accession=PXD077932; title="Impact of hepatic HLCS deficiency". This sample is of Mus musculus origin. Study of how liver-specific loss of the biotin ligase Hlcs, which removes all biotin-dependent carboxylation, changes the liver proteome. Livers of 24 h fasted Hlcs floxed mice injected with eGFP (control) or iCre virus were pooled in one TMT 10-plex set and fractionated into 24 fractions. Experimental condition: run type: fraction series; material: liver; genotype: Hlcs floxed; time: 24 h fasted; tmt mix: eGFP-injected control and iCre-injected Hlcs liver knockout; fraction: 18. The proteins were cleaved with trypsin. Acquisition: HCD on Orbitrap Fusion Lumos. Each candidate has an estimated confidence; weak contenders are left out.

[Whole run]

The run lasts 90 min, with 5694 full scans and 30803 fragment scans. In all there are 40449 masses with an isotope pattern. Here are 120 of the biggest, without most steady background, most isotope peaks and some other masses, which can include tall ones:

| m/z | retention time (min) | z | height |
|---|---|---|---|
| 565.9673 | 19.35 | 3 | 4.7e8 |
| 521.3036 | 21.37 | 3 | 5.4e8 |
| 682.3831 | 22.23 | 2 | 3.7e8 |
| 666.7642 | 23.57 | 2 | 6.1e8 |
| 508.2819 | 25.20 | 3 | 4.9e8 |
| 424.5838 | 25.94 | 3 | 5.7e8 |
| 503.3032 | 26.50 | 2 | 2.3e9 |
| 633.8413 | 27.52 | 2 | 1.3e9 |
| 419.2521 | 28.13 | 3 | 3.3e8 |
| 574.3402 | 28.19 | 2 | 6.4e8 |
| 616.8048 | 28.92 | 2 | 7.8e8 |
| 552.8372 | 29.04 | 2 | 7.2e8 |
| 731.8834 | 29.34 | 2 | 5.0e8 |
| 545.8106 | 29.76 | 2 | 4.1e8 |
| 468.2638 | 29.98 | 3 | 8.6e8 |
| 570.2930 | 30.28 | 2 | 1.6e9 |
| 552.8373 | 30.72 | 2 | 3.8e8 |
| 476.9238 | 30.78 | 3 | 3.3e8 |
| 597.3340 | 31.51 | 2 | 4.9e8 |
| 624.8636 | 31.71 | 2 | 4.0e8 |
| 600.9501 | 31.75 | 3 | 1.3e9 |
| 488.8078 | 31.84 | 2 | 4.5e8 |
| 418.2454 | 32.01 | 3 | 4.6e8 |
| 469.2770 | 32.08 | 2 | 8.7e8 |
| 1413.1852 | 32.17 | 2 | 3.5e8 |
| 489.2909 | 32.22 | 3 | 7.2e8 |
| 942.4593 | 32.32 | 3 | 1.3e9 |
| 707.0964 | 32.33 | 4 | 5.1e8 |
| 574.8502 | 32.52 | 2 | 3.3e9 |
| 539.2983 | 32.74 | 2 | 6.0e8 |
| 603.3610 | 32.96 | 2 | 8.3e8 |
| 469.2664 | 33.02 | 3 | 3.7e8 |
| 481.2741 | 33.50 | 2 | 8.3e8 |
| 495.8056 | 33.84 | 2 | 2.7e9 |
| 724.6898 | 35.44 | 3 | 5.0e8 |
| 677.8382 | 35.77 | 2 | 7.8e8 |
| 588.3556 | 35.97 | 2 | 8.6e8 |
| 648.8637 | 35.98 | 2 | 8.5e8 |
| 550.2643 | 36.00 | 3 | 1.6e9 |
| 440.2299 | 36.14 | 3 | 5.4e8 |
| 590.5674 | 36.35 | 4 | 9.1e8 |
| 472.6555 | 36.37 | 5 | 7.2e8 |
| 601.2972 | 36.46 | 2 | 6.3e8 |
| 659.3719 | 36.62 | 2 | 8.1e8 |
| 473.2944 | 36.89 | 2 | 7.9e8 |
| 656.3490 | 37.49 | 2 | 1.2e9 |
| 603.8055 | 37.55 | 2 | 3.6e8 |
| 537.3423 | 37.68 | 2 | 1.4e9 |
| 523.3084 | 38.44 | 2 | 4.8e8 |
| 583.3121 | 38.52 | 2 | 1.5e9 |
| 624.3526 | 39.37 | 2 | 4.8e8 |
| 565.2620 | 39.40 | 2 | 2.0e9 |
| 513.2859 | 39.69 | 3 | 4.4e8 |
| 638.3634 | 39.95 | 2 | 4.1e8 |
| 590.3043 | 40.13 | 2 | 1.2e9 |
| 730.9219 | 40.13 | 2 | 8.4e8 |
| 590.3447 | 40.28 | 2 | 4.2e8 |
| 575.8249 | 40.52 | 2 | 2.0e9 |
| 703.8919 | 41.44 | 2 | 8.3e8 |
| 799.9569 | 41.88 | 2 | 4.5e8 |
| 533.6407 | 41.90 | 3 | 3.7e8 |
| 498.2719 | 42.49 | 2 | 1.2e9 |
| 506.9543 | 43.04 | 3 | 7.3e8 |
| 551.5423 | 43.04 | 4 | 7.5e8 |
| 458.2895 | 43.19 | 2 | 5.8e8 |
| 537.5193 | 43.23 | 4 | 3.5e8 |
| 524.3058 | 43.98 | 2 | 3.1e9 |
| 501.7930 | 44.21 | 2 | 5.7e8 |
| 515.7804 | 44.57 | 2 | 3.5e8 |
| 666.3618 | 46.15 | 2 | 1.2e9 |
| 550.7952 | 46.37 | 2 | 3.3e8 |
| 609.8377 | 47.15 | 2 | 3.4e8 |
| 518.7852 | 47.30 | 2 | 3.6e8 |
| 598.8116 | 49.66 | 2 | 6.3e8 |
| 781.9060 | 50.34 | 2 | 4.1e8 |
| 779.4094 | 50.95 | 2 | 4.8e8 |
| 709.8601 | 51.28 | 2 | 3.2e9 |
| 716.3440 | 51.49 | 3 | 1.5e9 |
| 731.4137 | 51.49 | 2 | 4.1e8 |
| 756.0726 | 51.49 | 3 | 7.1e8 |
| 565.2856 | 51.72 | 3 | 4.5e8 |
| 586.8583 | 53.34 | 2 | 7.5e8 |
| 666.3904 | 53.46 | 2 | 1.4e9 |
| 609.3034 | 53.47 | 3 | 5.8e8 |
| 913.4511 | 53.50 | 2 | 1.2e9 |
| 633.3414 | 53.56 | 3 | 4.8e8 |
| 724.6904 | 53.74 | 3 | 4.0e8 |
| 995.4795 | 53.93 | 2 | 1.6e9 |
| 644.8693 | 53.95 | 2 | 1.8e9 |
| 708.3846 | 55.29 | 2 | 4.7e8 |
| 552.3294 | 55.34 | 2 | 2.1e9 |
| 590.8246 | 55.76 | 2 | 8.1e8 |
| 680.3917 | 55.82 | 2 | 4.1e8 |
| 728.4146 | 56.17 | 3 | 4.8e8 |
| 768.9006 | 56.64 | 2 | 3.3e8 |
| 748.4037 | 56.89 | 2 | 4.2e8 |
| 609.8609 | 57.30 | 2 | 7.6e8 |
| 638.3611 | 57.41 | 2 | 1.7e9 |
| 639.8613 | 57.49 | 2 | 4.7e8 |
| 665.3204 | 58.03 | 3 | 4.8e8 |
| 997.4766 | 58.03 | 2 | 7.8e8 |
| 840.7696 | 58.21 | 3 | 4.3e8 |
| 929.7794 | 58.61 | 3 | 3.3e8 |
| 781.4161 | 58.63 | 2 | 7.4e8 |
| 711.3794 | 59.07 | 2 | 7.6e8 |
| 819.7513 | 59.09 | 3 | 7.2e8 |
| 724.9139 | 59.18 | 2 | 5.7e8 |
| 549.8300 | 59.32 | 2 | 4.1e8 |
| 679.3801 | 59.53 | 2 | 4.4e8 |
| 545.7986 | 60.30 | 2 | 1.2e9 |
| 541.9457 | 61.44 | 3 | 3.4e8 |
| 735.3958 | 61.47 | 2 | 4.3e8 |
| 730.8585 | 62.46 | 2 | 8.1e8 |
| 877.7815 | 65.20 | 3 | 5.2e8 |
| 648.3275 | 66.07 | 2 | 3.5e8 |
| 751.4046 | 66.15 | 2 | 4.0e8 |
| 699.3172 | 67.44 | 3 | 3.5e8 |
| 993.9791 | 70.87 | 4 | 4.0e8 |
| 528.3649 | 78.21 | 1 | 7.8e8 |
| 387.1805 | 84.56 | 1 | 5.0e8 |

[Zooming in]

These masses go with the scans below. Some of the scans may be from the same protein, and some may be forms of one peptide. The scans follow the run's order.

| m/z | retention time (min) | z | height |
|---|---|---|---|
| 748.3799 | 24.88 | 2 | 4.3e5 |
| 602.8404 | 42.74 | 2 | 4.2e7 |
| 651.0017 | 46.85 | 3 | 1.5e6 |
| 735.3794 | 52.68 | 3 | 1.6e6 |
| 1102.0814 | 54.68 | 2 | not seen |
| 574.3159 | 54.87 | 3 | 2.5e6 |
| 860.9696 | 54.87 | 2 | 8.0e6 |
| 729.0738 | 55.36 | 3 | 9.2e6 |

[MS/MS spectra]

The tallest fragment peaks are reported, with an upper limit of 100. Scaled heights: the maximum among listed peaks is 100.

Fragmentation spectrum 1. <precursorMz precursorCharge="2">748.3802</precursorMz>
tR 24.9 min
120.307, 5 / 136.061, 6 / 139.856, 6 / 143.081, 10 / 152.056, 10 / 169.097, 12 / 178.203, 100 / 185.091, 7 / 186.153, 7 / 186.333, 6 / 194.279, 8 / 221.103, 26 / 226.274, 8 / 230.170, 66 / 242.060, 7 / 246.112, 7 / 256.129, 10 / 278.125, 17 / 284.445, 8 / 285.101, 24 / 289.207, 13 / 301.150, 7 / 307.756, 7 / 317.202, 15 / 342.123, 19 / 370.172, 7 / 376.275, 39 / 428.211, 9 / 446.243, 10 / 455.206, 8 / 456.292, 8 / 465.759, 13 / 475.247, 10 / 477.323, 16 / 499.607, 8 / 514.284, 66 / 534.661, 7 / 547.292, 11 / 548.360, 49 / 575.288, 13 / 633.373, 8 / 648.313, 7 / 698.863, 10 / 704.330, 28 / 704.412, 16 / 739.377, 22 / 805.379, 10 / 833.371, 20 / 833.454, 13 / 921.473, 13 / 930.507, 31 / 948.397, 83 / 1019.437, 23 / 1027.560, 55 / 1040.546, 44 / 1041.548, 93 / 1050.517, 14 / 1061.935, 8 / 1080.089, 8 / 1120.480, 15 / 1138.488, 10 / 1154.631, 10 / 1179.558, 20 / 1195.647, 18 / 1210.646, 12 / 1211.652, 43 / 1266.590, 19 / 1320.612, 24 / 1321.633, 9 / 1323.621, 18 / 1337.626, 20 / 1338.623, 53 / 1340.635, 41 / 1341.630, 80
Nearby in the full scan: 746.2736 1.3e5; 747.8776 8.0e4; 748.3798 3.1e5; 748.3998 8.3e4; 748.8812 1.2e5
What each peak is:
376.275	y1
477.323	y2
548.360	y3
921.473	y6
1050.517	y7
1179.558	y8
317.202	b1
446.243	b2
575.288	b3
704.330	b4
833.371	b5
948.397	b6
1019.437	b7
1120.480	b8
289.207	a1
547.292	a3
805.379	a5
739.377	prec-H2O++
230.170	cleaved tag
Proposed peptides:
- [TMT6plex]-SEEEEDATK[TMT6plex], probability 99%
Source protein: RNA 3'-terminal phosphate cyclase (RtcA, Q9D7H3)

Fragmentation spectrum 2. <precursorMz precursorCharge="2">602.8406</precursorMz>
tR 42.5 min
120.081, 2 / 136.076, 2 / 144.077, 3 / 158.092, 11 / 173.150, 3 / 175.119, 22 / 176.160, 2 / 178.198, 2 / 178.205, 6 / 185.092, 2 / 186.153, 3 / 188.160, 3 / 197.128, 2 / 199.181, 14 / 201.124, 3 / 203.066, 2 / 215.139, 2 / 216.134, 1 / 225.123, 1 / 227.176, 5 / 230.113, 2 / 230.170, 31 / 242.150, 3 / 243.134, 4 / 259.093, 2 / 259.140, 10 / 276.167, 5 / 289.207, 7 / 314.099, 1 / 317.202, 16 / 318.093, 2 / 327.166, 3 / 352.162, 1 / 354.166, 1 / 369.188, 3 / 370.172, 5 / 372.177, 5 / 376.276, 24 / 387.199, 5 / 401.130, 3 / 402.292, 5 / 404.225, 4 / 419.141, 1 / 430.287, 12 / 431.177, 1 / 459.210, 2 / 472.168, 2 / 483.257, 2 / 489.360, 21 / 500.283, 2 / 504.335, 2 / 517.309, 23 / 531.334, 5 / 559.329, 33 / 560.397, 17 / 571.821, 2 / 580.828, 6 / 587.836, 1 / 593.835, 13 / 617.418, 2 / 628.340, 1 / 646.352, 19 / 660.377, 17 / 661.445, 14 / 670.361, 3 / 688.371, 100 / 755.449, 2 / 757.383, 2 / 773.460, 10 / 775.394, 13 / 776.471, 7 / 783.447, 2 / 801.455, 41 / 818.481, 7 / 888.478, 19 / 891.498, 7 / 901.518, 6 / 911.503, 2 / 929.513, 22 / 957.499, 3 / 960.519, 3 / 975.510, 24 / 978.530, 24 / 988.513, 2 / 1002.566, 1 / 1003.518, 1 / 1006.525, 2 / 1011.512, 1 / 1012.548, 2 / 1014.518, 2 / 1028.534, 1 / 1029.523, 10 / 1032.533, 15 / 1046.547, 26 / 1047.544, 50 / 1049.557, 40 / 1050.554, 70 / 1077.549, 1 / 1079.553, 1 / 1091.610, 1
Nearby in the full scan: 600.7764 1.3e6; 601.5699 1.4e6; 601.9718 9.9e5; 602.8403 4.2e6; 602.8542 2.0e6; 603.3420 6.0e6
What each peak is:
175.119	y1
276.167	y2
404.225	y3
517.309	y4
646.352	y5
775.394	y6
888.478	y7
317.202	b1
430.287	b2
559.329	b3
688.371	b4
801.455	b5
929.513	b6
158.092	y1-NH3
259.140	y2-NH3
387.199	y3-NH3
500.283	y4-NH3
628.340	y5-H2O
757.383	y6-H2O
670.361	b4-H2O
783.447	b5-H2O
911.503	b6-H2O
1012.548	b7-H2O
289.207	a1
402.292	a2
531.334	a3
660.377	a4
773.460	a5
901.518	a6
593.835	prec-H2O++
215.139	internal-LE-CO
225.123	internal-LE-H2O
230.113	internal-QT
242.150	internal-LQ
243.134	internal-LE
259.093	internal-EE
354.166	internal-LEE-H2O
372.177	internal-LEE
230.170	cleaved tag
Proposed peptides:
- [TMT6plex]-SLEELQTR, probability 99%
Source protein: UDP-glucuronosyltransferase 1A6 (Ugt1a6, Q64435)

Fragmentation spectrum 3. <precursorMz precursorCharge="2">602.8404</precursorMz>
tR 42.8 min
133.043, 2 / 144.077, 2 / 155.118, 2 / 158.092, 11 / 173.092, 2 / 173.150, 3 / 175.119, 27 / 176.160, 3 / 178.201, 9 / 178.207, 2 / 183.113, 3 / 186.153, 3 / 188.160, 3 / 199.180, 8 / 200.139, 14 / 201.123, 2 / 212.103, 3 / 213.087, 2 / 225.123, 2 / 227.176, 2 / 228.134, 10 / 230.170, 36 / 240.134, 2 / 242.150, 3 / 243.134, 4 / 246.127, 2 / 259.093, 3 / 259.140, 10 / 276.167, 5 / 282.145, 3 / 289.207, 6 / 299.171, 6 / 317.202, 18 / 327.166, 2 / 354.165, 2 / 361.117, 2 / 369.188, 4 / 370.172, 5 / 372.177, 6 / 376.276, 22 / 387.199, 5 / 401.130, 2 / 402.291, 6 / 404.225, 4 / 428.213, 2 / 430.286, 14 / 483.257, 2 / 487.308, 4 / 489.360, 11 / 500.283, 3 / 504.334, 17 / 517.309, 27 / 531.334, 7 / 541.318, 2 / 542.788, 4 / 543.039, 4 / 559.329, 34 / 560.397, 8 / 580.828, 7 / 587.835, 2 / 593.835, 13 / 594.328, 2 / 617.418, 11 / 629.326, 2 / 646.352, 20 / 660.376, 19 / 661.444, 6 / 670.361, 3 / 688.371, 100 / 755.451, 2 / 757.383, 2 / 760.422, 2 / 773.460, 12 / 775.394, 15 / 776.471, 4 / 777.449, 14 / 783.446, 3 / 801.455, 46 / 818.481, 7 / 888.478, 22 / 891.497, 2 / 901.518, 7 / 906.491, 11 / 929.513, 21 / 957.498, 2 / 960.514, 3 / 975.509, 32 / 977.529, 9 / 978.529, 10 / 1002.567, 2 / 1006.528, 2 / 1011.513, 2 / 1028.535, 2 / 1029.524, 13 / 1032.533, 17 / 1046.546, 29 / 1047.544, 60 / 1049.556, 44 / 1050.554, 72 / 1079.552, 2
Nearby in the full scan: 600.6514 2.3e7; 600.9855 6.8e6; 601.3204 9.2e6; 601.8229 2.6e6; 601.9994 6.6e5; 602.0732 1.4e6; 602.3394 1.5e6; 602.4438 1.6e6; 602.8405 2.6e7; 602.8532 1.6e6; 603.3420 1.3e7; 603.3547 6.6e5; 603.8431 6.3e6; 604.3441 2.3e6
The same precursor as scan 2 and at about the same time. Shared peaks include that scan's b6, y1, y2, y3, y4, y5, y6 and y7.
What each peak is:
175.119	y1
276.167	y2
404.225	y3
517.309	y4
646.352	y5
775.394	y6
888.478	y7
317.202	b1
430.286	b2
559.329	b3
688.371	b4
801.455	b5
929.513	b6
158.092	y1-NH3
259.140	y2-NH3
387.199	y3-NH3
500.283	y4-NH3
629.326	y5-NH3
757.383	y6-H2O
541.318	b3-H2O
670.361	b4-H2O
783.446	b5-H2O
289.207	a1
402.291	a2
531.334	a3
660.376	a4
773.460	a5
901.518	a6
593.835	prec-H2O++
594.328	prec-NH3++
225.123	internal-LE-H2O
242.150	internal-LQ
243.134	internal-LE
259.093	internal-EE
354.165	internal-LEE-H2O
372.177	internal-LEE
230.170	cleaved tag
Proposed peptides:
- [TMT6plex]-SLEELQTR, probability 99%
Source protein: UDP-glucuronosyltransferase 1A6 (Ugt1a6, Q64435)

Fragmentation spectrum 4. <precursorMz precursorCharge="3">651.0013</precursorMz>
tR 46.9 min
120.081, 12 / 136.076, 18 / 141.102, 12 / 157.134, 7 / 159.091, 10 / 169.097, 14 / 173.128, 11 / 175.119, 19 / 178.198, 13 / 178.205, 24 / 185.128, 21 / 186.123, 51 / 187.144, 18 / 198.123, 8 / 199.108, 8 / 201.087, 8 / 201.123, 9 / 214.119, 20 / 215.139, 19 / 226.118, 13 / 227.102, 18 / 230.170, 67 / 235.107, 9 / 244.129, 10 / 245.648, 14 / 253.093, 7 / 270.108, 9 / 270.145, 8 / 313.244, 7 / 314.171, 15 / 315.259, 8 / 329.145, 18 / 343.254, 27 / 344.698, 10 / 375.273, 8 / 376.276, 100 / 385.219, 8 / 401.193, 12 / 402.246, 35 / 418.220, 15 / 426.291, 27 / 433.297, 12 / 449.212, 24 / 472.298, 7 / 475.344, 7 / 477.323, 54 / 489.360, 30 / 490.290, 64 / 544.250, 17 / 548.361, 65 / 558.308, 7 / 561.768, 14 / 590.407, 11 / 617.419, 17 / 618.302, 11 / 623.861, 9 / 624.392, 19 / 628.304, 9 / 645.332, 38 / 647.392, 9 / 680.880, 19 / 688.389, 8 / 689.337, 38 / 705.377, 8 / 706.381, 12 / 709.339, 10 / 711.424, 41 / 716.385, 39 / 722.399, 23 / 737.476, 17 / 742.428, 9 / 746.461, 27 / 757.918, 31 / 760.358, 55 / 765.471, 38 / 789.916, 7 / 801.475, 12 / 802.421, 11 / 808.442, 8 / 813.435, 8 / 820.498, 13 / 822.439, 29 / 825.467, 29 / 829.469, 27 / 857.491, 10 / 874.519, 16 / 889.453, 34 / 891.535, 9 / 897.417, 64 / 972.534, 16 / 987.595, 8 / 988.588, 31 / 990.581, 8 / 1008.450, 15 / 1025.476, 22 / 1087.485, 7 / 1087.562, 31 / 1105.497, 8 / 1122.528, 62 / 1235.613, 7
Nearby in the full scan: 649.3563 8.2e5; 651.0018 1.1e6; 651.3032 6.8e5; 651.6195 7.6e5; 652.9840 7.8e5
What each peak is:
175.119	y1
402.246	y3
645.332	y5
760.358	y6
897.417	y7
449.212	y7++
1025.476	y8
1122.528	y9
561.768	y9++
1235.613	y10
343.254	b1
490.290	b2
716.385	b4
829.469	b5
385.219	y3-NH3
628.304	y5-NH3
1008.450	y8-NH3
1105.497	y9-NH3
426.291	b2-CH4SO
765.471	b5-CH4SO
990.581	b7-CH4SO
315.259	a1
688.389	a4
801.475	a5
230.170	cleaved tag
Proposed peptides:
- [TMT6plex]-LM[Oxidation]PELPQHDQDNLR, probability 99%
Source protein: E3 ubiquitin-protein ligase listerin (Ltn1, Q6A009)

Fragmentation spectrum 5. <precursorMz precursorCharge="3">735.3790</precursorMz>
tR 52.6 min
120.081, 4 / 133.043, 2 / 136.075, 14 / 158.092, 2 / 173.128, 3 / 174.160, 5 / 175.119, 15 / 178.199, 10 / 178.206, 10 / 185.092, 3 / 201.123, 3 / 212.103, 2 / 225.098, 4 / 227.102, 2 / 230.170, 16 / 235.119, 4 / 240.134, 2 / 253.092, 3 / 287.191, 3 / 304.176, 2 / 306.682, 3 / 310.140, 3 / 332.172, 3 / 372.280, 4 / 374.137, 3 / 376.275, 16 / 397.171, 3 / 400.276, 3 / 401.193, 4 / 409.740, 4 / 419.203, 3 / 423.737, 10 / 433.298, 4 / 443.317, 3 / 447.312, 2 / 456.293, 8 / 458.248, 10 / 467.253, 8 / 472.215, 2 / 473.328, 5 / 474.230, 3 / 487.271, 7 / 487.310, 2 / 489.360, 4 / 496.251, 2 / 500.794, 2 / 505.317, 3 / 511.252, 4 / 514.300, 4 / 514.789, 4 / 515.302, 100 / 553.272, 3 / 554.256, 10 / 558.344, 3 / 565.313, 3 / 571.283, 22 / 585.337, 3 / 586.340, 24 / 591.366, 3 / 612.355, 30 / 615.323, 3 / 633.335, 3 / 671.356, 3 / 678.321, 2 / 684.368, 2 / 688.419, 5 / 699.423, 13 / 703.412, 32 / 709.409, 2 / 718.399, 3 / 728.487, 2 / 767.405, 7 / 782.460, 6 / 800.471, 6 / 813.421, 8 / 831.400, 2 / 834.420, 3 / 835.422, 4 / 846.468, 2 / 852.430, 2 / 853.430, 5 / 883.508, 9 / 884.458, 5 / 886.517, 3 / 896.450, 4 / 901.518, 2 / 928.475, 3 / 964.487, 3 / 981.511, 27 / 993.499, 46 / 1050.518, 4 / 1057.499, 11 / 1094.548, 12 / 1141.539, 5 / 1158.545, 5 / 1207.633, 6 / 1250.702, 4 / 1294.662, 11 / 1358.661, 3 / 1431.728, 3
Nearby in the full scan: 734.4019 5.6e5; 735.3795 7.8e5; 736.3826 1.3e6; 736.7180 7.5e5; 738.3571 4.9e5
What each peak is:
175.119	y1
474.230	y4
571.283	y5
684.368	y6
831.400	y7
1057.499	y9
1158.545	y10
1358.661	y12
287.191	b1
400.276	b2
515.302	b3
612.355	b4
709.409	b5
846.468	b6
423.737	b6++
467.253	b7++
158.092	y1-NH3
553.272	y5-H2O
554.256	y5-NH3
767.405	y7-CH4SO
896.450	y8-CH4SO
472.215	y8-NH3++
993.499	y9-CH4SO
1094.548	y10-CH4SO
1207.633	y11-CH4SO
1294.662	y12-CH4SO
1431.728	y13-CH4SO
458.248	b7-H2O++
514.789	b8-H2O++
565.313	b9-H2O++
372.280	a2
487.310	a3
310.140	internal-DPP
332.172	internal-PPH
374.137	internal-PEM[Oxidation]
397.171	internal-PPSD
419.203	internal-PPHS
633.335	internal-PPHSLT
230.170	cleaved tag
Proposed peptides:
- [TMT6plex]-GIDPPHSLTPEM[Oxidation]IPPSDR, probability 99%
Source protein: Epidermal growth factor receptor substrate 15 (Eps15, P42567)

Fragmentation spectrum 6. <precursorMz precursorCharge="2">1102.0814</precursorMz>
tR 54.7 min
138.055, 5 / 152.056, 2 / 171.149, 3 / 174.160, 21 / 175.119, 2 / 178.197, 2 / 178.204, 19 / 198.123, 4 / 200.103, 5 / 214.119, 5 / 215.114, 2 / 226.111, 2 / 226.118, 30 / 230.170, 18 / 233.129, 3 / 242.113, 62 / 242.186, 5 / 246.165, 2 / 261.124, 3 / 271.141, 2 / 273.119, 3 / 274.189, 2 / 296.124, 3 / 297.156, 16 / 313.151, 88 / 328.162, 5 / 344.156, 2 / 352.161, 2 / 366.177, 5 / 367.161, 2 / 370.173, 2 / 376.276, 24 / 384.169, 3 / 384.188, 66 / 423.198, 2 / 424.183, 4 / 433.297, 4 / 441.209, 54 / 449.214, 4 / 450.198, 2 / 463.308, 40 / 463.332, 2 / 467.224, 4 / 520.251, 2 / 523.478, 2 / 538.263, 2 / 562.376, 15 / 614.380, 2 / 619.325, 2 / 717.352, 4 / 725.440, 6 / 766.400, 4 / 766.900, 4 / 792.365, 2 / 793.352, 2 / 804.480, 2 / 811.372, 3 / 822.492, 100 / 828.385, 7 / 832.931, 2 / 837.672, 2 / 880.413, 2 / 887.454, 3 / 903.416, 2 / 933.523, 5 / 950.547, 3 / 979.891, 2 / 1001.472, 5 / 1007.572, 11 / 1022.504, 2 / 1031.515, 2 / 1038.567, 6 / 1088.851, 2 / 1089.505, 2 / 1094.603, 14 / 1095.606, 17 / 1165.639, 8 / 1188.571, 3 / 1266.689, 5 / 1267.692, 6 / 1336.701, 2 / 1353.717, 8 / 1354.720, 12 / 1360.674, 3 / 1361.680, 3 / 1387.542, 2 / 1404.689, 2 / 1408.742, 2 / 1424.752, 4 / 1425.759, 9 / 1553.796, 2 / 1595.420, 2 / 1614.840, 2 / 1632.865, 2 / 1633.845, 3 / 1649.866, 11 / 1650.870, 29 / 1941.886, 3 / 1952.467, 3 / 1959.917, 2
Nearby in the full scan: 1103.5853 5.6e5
What each peak is:
376.276	y1
463.308	y2
562.376	y3
725.440	y4
822.492	y5
950.547	y6
1007.572	y7
1094.603	y8
1165.639	y9
1266.689	y10
1353.717	y11
1424.752	y12
1649.866	y14
242.113	b2
313.151	b3
384.188	b4
441.209	b5
804.480	y5-H2O
933.523	y6-NH3
1336.701	y11-NH3
296.124	b3-NH3
366.177	b4-H2O
367.161	b4-NH3
423.198	b5-H2O
424.183	b5-NH3
214.119	a2
198.123	internal-PQ-CO
200.103	internal-QA
226.118	internal-PQ
233.129	internal-PY-CO
261.124	internal-PY
271.141	internal-QAA
273.119	internal-SGQ
297.156	internal-PQA
328.162	internal-QAAG
344.156	internal-ASGQ
370.173	internal-SGQP
230.170	cleaved tag
1095.606	y8 M+1
1267.692	y10 M+1
1354.720	y11 M+1
Proposed peptides:
- [Acetyl]-AQAAGLPQASTASGQPYVSK[TMT6plex], probability 99%
Source protein: Ras-related protein Rab-17 (Rab17, P35292)

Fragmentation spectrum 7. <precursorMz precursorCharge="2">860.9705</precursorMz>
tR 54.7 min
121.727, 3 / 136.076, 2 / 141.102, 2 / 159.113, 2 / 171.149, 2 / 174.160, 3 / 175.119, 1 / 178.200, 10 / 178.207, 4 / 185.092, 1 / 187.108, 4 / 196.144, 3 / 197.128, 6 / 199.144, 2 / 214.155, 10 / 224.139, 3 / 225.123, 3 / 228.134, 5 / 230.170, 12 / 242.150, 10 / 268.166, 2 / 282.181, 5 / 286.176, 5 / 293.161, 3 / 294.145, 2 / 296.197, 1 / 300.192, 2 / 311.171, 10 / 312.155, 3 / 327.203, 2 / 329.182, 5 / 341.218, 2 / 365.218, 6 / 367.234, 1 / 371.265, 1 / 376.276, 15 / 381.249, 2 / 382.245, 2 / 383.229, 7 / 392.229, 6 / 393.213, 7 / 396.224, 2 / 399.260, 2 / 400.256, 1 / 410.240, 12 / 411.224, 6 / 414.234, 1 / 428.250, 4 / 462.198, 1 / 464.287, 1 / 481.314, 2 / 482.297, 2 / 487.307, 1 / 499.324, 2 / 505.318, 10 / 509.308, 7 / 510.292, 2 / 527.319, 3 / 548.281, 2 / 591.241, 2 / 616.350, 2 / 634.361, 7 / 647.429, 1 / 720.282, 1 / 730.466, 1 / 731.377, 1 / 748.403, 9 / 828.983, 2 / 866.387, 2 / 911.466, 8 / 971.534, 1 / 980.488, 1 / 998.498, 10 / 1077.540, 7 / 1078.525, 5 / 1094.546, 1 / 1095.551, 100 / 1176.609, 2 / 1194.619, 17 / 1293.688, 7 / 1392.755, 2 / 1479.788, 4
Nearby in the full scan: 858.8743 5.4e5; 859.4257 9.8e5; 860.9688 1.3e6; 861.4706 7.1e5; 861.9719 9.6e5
What each peak is:
376.276	y1
505.318	y2
634.361	y3
748.403	y4
911.466	y5
998.498	y6
1095.551	y7
548.281	y7++
1194.619	y8
1293.688	y9
1392.755	y10
1479.788	y11
242.150	b2
329.182	b3
428.250	b4
527.319	b5
487.307	y2-H2O
616.350	y3-H2O
731.377	y4-NH3
980.488	y6-H2O
1077.540	y7-H2O
1078.525	y7-NH3
1176.609	y8-H2O
224.139	b2-H2O
225.123	b2-NH3
311.171	b3-H2O
312.155	b3-NH3
410.240	b4-H2O
411.224	b4-NH3
509.308	b5-H2O
510.292	b5-NH3
214.155	a2
400.256	a4
499.324	a5
159.113	internal-SV-CO
171.149	internal-VV-CO
185.092	internal-PS
187.108	internal-SV
197.128	internal-VP
199.144	internal-VV
268.166	internal-SVV-H2O
282.181	internal-LSV-H2O
286.176	internal-SVV
296.197	internal-VVP
300.192	internal-LSV
383.229	internal-VVPS
399.260	internal-LSVV
462.198	internal-PSYN
591.241	internal-PSYNE
720.282	internal-PSYNEE
136.076	immonium Y
230.170	cleaved tag
Proposed peptides:
- QLSVVVPSYNEEK[TMT6plex], probability 99%
Source protein: Dolichyl-phosphate beta-glucosyltransferase (Alg5, Q9DB25)

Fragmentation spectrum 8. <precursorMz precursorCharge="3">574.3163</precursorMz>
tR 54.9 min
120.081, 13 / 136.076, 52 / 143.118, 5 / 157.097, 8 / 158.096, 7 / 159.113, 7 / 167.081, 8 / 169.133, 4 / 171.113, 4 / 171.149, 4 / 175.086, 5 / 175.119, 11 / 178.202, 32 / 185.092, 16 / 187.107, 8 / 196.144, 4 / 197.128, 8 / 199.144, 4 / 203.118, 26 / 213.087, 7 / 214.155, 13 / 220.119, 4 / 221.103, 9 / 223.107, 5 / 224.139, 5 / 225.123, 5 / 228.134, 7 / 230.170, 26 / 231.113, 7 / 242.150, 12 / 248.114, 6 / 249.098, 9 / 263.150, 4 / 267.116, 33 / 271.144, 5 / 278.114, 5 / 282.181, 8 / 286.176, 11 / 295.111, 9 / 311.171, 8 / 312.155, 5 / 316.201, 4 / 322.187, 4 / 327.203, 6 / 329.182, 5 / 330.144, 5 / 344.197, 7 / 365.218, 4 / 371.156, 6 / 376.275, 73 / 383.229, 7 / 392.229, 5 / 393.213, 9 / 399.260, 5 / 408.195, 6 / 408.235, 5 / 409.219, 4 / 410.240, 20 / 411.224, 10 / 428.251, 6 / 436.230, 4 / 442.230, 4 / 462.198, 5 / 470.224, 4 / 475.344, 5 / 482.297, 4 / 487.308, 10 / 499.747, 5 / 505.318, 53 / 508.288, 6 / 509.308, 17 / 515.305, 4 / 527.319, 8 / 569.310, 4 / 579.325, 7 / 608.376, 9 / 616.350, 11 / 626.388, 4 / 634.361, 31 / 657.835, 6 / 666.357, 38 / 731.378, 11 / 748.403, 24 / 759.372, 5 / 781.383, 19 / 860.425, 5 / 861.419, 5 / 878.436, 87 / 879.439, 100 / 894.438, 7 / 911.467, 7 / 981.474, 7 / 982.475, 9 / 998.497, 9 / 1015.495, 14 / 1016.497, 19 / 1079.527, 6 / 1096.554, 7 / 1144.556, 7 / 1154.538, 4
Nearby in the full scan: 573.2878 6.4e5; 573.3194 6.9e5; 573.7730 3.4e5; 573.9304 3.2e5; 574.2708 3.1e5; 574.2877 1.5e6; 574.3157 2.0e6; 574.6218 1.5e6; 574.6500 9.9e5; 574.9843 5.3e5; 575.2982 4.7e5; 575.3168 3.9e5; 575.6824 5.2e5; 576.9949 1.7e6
The same neutral mass as scan 7, in a different charge state and at about the same time. The peaks in common include scan 7's b4, b5, y1, y2, y3, y4, y5 and y6.
What each peak is:
376.275	y1
505.318	y2
634.361	y3
748.403	y4
911.467	y5
998.497	y6
242.150	b2
329.182	b3
428.251	b4
527.319	b5
626.388	b6
487.308	y2-H2O
616.350	y3-H2O
731.378	y4-NH3
894.438	y5-NH3
981.474	y6-NH3
224.139	b2-H2O
225.123	b2-NH3
311.171	b3-H2O
312.155	b3-NH3
410.240	b4-H2O
411.224	b4-NH3
509.308	b5-H2O
608.376	b6-H2O
214.155	a2
286.176	internal-SVV
383.229	internal-VVPS
399.260	internal-LSVV
462.198	internal-PSYN
136.076	immonium Y
230.170	cleaved tag
Proposed peptides:
- QLSVVVPSYNEEK[TMT6plex], probability 99%
Source protein: Dolichyl-phosphate beta-glucosyltransferase (Alg5, Q9DB25)

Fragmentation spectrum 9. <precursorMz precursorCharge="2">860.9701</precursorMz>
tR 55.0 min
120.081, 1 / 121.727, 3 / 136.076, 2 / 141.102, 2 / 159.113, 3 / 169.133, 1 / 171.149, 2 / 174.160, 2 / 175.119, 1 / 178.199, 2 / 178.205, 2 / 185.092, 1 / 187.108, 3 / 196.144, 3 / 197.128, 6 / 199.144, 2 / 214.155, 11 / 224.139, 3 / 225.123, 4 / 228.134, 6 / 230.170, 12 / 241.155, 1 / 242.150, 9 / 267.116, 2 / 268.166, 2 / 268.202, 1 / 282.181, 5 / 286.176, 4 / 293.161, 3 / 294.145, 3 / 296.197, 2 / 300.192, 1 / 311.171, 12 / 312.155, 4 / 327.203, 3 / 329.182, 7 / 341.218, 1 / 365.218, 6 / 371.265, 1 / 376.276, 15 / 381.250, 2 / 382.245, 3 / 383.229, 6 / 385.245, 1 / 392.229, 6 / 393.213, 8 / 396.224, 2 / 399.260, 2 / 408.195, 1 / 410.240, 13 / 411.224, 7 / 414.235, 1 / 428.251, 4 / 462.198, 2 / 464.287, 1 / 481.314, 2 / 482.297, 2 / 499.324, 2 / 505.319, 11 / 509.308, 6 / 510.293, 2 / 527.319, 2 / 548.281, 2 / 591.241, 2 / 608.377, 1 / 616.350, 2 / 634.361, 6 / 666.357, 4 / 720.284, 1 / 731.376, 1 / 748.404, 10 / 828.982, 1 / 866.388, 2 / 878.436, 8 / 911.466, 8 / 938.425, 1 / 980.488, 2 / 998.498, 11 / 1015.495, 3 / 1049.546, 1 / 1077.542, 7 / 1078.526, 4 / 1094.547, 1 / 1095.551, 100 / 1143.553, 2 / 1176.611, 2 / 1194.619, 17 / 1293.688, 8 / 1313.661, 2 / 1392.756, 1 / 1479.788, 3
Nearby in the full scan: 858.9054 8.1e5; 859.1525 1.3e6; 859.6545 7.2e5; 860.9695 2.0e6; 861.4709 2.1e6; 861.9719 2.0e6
The same precursor as scan 7 and at about the same time. Recurring here: that scan's y5, y6, y7, y7++, y8, y9, y10 and y11.
What each peak is:
376.276	y1
505.319	y2
634.361	y3
748.404	y4
911.466	y5
998.498	y6
1095.551	y7
548.281	y7++
1194.619	y8
1293.688	y9
1392.756	y10
1479.788	y11
242.150	b2
329.182	b3
428.251	b4
527.319	b5
616.350	y3-H2O
731.376	y4-NH3
980.488	y6-H2O
1077.542	y7-H2O
1078.526	y7-NH3
1176.611	y8-H2O
224.139	b2-H2O
225.123	b2-NH3
311.171	b3-H2O
312.155	b3-NH3
410.240	b4-H2O
411.224	b4-NH3
509.308	b5-H2O
510.293	b5-NH3
608.377	b6-H2O
214.155	a2
499.324	a5
159.113	internal-SV-CO
169.133	internal-VP-CO
171.149	internal-VV-CO
185.092	internal-PS
187.108	internal-SV
197.128	internal-VP
199.144	internal-VV
268.166	internal-SVV-H2O
282.181	internal-LSV-H2O
286.176	internal-SVV
296.197	internal-VVP
300.192	internal-LSV
383.229	internal-VVPS
385.245	internal-SVVV
399.260	internal-LSVV
462.198	internal-PSYN
591.241	internal-PSYNE
720.284	internal-PSYNEE
136.076	immonium Y
230.170	cleaved tag
Proposed peptides:
- QLSVVVPSYNEEK[TMT6plex], probability 99%
Source protein: Dolichyl-phosphate beta-glucosyltransferase (Alg5, Q9DB25)

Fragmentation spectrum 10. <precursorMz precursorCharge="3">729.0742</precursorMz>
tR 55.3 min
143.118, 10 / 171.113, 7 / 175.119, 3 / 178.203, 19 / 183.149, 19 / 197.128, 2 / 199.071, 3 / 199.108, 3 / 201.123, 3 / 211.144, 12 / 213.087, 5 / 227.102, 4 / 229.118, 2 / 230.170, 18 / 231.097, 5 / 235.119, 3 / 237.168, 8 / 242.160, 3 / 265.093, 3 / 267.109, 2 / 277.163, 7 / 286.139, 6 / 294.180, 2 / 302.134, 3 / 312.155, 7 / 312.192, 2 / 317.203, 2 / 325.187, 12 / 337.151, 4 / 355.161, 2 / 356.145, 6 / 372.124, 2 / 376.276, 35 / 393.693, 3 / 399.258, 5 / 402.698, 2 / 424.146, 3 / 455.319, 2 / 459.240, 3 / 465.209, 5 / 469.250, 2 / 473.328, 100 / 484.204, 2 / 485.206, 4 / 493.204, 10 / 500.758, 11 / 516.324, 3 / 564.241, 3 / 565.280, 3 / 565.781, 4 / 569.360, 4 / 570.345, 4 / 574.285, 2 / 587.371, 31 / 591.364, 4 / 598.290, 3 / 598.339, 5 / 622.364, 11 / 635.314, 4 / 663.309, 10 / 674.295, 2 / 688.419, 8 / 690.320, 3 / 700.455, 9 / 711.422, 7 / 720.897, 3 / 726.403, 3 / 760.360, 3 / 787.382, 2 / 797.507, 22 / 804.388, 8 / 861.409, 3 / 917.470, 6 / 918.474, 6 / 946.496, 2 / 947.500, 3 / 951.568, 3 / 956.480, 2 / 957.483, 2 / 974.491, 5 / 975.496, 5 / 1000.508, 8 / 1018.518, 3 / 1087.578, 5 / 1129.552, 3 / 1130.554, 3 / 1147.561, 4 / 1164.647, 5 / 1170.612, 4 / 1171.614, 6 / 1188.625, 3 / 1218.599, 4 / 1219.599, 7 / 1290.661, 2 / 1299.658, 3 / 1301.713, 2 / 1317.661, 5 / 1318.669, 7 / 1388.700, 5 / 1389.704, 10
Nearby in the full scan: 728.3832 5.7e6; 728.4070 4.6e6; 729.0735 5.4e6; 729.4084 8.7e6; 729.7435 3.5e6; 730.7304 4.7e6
What each peak is:
376.276	y1
473.328	y2
237.168	y2++
587.371	y3
700.455	y4
797.507	y5
399.258	y5++
171.113	b2
663.309	b6
760.360	b7
861.409	b8
974.491	b9
1087.578	b10
1188.625	b11
1317.661	b12
1388.700	b13
455.319	y2-H2O
569.360	y3-H2O
570.345	y3-NH3
956.480	b9-H2O
1170.612	b11-H2O
1299.658	b12-H2O
143.118	a2
635.314	a6
946.496	a9
183.149	internal-PL-CO
199.108	internal-PT
211.144	internal-PL
213.087	internal-TE-H2O
227.102	internal-PE
231.097	internal-TE
235.119	internal-HP
267.109	internal-EH
294.180	internal-PTL-H2O
302.134	internal-TEA
312.192	internal-PTL
325.187	internal-PLN
356.145	internal-PEE
465.209	internal-EHPT
493.204	internal-PEEH
230.170	cleaved tag
957.483	b9-H2O M+1
975.496	b9 M+1
1318.669	b12 M+1
Proposed peptides:
- VAPEEHPTLLTEAPLNPK[TMT6plex], probability 99%
Source protein: Actin, aortic smooth muscle (Acta2, P62737) (or a close relative)

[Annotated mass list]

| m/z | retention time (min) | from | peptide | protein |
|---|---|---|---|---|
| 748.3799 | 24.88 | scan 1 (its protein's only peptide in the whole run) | [TMT6plex]-SEEEEDATK[TMT6plex] | RtcA (rests on one peptide) |
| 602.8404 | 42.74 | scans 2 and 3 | [TMT6plex]-SLEELQTR | Ugt1a6 |
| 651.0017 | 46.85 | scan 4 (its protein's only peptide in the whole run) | [TMT6plex]-LM[Oxidation]PELPQHDQDNLR | Ltn1 (rests on one peptide) |
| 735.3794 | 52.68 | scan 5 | [TMT6plex]-GIDPPHSLTPEM[Oxidation]IPPSDR | Eps15 |
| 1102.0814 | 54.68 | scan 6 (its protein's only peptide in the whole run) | [Acetyl]-AQAAGLPQASTASGQPYVSK[TMT6plex] | Rab17 (rests on one peptide) |
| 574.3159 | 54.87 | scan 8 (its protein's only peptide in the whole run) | QLSVVVPSYNEEK[TMT6plex] | Alg5 (rests on one peptide) |
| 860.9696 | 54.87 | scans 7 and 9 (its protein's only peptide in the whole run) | QLSVVVPSYNEEK[TMT6plex] | Alg5 (rests on one peptide) |
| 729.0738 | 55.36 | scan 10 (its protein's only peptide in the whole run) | VAPEEHPTLLTEAPLNPK[TMT6plex] | Acta2 (or a close relative) (rests on one peptide) |